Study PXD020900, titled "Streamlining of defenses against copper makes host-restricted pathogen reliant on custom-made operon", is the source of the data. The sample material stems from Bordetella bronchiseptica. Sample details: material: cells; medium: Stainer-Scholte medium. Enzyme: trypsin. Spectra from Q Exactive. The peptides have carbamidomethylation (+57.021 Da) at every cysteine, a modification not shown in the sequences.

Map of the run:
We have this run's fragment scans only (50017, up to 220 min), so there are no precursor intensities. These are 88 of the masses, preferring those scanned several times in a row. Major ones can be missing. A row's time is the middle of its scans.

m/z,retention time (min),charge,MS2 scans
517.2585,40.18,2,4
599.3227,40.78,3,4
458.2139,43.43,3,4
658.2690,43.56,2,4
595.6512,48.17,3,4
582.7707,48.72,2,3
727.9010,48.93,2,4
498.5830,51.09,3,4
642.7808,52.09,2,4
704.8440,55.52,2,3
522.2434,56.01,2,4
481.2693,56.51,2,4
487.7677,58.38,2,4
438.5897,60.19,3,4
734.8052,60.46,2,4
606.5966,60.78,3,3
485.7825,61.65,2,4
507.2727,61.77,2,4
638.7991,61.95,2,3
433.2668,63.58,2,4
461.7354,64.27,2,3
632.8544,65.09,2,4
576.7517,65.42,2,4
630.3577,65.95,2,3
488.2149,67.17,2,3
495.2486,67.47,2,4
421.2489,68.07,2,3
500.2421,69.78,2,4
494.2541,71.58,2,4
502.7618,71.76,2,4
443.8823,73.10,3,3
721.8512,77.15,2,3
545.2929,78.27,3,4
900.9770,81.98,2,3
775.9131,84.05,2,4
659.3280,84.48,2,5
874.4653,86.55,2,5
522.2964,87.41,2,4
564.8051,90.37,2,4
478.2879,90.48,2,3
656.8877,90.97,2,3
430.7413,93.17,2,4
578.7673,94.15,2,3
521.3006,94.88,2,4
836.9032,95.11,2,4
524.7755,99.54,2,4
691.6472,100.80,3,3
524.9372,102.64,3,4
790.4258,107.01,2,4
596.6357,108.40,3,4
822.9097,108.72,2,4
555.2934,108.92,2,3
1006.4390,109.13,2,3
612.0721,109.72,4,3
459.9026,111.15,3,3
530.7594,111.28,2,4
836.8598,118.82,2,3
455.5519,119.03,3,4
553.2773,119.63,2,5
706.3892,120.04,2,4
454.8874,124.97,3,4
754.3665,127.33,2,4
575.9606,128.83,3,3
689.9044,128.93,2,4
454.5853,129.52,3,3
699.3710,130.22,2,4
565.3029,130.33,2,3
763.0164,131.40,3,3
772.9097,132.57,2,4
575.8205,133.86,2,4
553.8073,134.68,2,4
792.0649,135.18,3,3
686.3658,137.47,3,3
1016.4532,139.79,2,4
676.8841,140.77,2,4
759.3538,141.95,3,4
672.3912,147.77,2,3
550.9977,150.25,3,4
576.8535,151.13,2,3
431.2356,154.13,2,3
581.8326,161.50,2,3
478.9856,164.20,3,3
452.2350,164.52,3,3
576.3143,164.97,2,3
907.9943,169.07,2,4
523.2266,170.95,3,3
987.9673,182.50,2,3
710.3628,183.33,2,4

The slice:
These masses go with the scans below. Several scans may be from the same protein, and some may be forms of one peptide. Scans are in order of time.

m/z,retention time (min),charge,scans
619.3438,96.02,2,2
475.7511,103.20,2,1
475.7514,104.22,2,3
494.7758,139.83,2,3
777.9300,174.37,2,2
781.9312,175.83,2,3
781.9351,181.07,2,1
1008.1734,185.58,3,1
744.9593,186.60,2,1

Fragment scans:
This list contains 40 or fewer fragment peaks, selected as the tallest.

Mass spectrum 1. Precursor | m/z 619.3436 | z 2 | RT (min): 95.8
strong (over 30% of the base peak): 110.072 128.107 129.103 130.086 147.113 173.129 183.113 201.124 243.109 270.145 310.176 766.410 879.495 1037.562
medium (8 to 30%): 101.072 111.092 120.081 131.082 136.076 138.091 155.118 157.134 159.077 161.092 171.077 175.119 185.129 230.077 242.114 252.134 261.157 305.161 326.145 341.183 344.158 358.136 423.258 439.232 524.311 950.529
Interpretation: VTSAINQTLYK, probability 99%
Fragment assignments: 147.113 is y1, 310.176 is y2, 423.258 is y3, 524.311 is y4, 766.410 is y6, 879.495 is y7, 950.529 is y8, 1037.562 is y9, 201.124 is b2, 129.103 is y1-H2O, 130.086 is y1-NH3, 183.113 is b2-H2O, 270.145 is b3-H2O, 341.183 is b4-H2O, 173.129 is a2, 131.082 is SA-CO internal, 157.134 is AI-CO internal, 159.077 is SA internal, 185.129 is AI internal, 243.109 is NQ internal, 326.145 is NQT-H2O internal, 344.158 is NQT internal, 101.072 is imm Q, 136.076 is imm Y

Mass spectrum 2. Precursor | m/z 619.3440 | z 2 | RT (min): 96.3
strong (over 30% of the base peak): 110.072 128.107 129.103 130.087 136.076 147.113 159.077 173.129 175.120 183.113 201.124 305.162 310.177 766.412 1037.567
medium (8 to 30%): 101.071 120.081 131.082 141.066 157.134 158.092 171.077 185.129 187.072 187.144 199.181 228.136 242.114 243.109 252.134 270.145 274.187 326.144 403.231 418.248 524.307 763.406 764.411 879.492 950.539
The same precursor as scan 1. Shared peaks include scan 1's b2, y1, y2, y4, y6, y7, y8 and y9.
Interpretation: VTSAINQTLYK, probability 99%
Fragment assignments: 147.113 is y1, 310.177 is y2, 524.307 is y4, 766.412 is y6, 879.492 is y7, 950.539 is y8, 1037.567 is y9, 201.124 is b2, 129.103 is y1-H2O, 130.087 is y1-NH3, 183.113 is b2-H2O, 270.145 is b3-H2O, 173.129 is a2, 131.082 is SA-CO internal, 141.066 is SA-H2O internal, 157.134 is AI-CO internal, 159.077 is SA internal, 185.129 is AI internal, 228.136 is IN internal, 243.109 is NQ internal, 101.071 is imm Q, 136.076 is imm Y

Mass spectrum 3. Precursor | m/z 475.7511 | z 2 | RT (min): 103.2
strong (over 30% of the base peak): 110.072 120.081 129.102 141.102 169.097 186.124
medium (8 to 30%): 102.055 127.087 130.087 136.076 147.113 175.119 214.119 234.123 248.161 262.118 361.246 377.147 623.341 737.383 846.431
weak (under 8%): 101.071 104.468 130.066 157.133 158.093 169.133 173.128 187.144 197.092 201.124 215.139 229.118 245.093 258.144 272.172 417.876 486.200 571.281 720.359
Interpretation: NVNFDLTK, probability 99%
Fragment assignments: 147.113 is y1, 248.161 is y2, 361.246 is y3, 623.341 is y5, 737.383 is y6, 214.119 is b2, 129.102 is y1-H2O, 130.087 is y1-NH3, 720.359 is y6-NH3, 197.092 is b2-NH3, 186.124 is a2, 187.144 is LT-CO internal, 201.124 is DL-CO internal, 215.139 is LT internal, 229.118 is DL internal, 234.123 is NF-CO internal, 262.118 is NF internal, 377.147 is NFD internal, 120.081 is imm F

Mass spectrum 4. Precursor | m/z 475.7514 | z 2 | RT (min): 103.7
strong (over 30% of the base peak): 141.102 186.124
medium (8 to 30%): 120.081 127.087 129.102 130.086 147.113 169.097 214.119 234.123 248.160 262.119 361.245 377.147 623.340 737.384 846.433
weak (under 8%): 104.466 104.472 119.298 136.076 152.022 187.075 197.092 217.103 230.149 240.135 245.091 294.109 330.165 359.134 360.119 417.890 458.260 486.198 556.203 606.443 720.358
The same precursor as scan 3. Shared peaks include that scan's b2, y1, y2, y3, y5 and y6.
Interpretation: NVNFDLTK, probability 99%
Fragment assignments: 147.113 is y1, 248.160 is y2, 361.245 is y3, 623.340 is y5, 737.384 is y6, 214.119 is b2, 129.102 is y1-H2O, 130.086 is y1-NH3, 230.149 is y2-H2O, 458.260 is y4-H2O, 720.358 is y6-NH3, 197.092 is b2-NH3, 186.124 is a2, 234.123 is NF-CO internal, 262.119 is NF internal, 330.165 is DLT internal, 377.147 is NFD internal, 120.081 is imm F

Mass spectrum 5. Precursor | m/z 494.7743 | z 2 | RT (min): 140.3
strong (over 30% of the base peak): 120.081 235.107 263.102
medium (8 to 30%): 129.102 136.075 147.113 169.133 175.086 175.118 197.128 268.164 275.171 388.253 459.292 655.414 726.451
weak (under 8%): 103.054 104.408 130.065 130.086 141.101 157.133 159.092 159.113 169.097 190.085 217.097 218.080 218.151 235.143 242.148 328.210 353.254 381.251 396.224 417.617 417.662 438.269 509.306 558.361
Interpretation: DFAPVALGAK, probability 99%
Fragment assignments: 147.113 is y1, 218.151 is y2, 275.171 is y3, 388.253 is y4, 459.292 is y5, 558.361 is y6, 655.414 is y7, 328.210 is y7++, 726.451 is y8, 263.102 is b2, 129.102 is y1-H2O, 130.086 is y1-NH3, 235.107 is a2, 141.101 is AP-CO internal, 169.097 is AP internal, 169.133 is PV-CO internal, 197.128 is PV internal, 242.148 is ALG internal, 268.164 is APV internal, 381.251 is PVAL internal, 438.269 is PVALG internal, 509.306 is PVALGA internal, 120.081 is imm F

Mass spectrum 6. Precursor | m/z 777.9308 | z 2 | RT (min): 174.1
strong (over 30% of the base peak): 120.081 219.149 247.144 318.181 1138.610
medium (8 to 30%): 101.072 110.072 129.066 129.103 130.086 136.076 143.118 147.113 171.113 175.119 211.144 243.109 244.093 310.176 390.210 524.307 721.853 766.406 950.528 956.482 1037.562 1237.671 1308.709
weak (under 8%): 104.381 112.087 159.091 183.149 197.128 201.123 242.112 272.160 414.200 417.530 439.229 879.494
Compared with scan 2, the neutral mass is about 317.17 Da heavier. The peaks in common include that scan's y1, y2, y4, y6, y7, y8 and y9.
Interpretation: FVAVTSAINQTLYK, probability 99%
Fragment assignments: 147.113 is y1, 310.176 is y2, 524.307 is y4, 766.406 is y6, 879.494 is y7, 950.528 is y8, 1037.562 is y9, 1138.610 is y10, 1237.671 is y11, 1308.709 is y12, 247.144 is b2, 318.181 is b3, 129.103 is y1-H2O, 130.086 is y1-NH3, 219.149 is a2, 143.118 is VA-CO internal, 171.113 is VA internal, 201.123 is VT internal, 243.109 is NQ internal, 272.160 is AVT internal, 101.072 is imm Q, 120.081 is imm F, 136.076 is imm Y

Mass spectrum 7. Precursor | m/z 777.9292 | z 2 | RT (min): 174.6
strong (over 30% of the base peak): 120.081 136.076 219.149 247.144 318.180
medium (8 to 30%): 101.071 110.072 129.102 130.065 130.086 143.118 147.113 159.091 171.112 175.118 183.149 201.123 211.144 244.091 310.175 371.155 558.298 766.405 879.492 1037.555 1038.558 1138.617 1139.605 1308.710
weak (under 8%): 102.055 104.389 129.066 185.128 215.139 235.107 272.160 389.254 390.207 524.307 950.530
The same precursor as scan 6. Shared peaks include scan 6's y2, y4, y6, y7, y8, y9, y10 and y12.
Interpretation: FVAVTSAINQTLYK, probability 99%
Fragment assignments: 147.113 is y1, 310.175 is y2, 524.307 is y4, 766.405 is y6, 879.492 is y7, 950.530 is y8, 1037.555 is y9, 1138.617 is y10, 1308.710 is y12, 247.144 is b2, 318.180 is b3, 129.102 is y1-H2O, 130.086 is y1-NH3, 219.149 is a2, 143.118 is VA-CO internal, 171.112 is VA internal, 185.128 is AI internal, 201.123 is VT internal, 215.139 is TL internal, 272.160 is AVT internal, 101.071 is imm Q, 120.081 is imm F, 136.076 is imm Y

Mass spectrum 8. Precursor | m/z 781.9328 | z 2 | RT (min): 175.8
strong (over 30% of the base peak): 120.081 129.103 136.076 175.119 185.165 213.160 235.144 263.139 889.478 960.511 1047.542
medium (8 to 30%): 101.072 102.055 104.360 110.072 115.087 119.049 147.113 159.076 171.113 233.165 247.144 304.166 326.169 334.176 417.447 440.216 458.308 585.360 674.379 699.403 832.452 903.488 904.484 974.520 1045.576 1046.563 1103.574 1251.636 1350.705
Interpretation: IVVGFSAGGTTDVIAR, probability 99%
Fragment assignments: 175.119 is y1, 458.308 is y4, 832.452 is y8, 960.511 is y10, 1047.542 is y11, 1251.636 is y13, 1350.705 is y14, 213.160 is b2, 889.478 is b10, 185.165 is a2, 159.076 is SA internal, 304.166 is VGF internal, 120.081 is imm F

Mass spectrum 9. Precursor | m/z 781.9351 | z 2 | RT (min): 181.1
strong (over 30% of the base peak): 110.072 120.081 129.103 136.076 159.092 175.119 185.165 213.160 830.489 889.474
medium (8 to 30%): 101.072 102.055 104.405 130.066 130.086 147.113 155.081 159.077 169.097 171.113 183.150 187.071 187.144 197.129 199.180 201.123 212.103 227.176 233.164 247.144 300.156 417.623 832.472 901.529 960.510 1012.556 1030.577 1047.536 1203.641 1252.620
The same precursor as scan 8, but 5 min later. The peaks in common include that scan's b2, b10, y1, y10 and y11.
Interpretation: IVVGFSAGGTTDVIAR, probability 90%
Fragment assignments: 175.119 is y1, 960.510 is y10, 1047.536 is y11, 213.160 is b2, 889.474 is b10, 185.165 is a2, 120.081 is imm F

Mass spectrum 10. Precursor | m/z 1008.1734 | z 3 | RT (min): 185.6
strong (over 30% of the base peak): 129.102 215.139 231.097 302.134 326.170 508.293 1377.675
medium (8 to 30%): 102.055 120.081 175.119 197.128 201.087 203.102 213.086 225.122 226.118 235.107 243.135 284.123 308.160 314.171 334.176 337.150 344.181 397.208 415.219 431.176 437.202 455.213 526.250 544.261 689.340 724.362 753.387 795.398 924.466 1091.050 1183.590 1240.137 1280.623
Interpretation: ELTEALGQSFVVENKPGGGSNIATDYVAR, probability 90%
Fragment assignments: 175.119 is y1, 724.362 is y6, 795.398 is y7, 1280.623 is y13, 1377.675 is y14, 689.340 is y14++, 753.387 is y15++, 924.466 is y18++, 1091.050 is y21++, 1183.590 is y23++, 1240.137 is y24++, 243.135 is b2, 344.181 is b3, 544.261 is b5, 225.122 is b2-H2O, 326.170 is b3-H2O, 455.213 is b4-H2O, 526.250 is b5-H2O, 102.055 is a1, 215.139 is a2, 201.087 is EA internal, 203.102 is TE-CO internal, 213.086 is TE-H2O internal, 231.097 is TE internal, 235.107 is SF internal, 284.123 is TEA-H2O internal, 302.134 is TEA internal, 314.171 is EAL internal, 334.176 is SFV internal, 415.219 is LTEA internal, 120.081 is imm F

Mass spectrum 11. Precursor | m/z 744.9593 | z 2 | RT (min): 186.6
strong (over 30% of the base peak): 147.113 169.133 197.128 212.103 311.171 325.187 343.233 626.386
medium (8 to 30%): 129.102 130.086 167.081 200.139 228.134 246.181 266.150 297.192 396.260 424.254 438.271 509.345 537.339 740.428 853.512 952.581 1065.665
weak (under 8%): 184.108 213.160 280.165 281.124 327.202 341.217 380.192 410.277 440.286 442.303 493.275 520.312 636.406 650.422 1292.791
Interpretation: VPNILVLNPSVPVK, probability 99%
Fragment assignments: 147.113 is y1, 246.181 is y2, 343.233 is y3, 442.303 is y4, 626.386 is y6, 740.428 is y7, 853.512 is y8, 952.581 is y9, 1065.665 is y10, 1292.791 is y12, 197.128 is b2, 311.171 is b3, 424.254 is b4, 537.339 is b5, 636.406 is b6, 129.102 is y1-H2O, 130.086 is y1-NH3, 520.312 is b5-NH3, 169.133 is a2, 396.260 is a4, 509.345 is a5, 184.108 is PN-CO internal, 200.139 is NI-CO internal, 212.103 is PN internal, 213.160 is LV internal, 228.134 is NI internal, 325.187 is PNI internal, 327.202 is VLN internal, 341.217 is NIL internal, 438.271 is PNIL internal, 440.286 is NILV internal, 650.422 is PNILVL internal

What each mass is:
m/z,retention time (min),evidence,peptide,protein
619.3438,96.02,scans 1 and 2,VTSAINQTLYK,Tripartite tricarboxylate transporter family receptor (A0ABR4R8Y7)
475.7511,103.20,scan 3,NVNFDLTK,Tripartite tricarboxylate transporter family receptor (A0ABR4R8Y7)
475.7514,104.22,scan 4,NVNFDLTK,Tripartite tricarboxylate transporter family receptor (A0ABR4R8Y7)
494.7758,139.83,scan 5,DFAPVALGAK,Tripartite tricarboxylate transporter family receptor (A0ABR4R8Y7)
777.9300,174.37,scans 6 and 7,FVAVTSAINQTLYK,Tripartite tricarboxylate transporter family receptor (A0ABR4R8Y7)
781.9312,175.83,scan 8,IVVGFSAGGTTDVIAR,Tripartite tricarboxylate transporter family receptor (A0ABR4R8Y7)
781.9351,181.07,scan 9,IVVGFSAGGTTDVIAR,Tripartite tricarboxylate transporter family receptor (A0ABR4R8Y7)
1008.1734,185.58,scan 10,ELTEALGQSFVVENKPGGGSNIATDYVAR,Tripartite tricarboxylate transporter family receptor (A0ABR4R8Y7)
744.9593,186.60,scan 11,VPNILVLNPSVPVK,Tripartite tricarboxylate transporter family receptor (A0ABR4R8Y7)

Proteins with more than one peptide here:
- Scans 1, 2, 3, 4, 5, 6, 7, 8, 9, 10 and 11: 7 peptides of Tripartite tricarboxylate transporter family receptor (L490_1500, A0ABR4R8Y7). These scans cover residues 41-56, 61-89 and 99-144 of its 330 residues.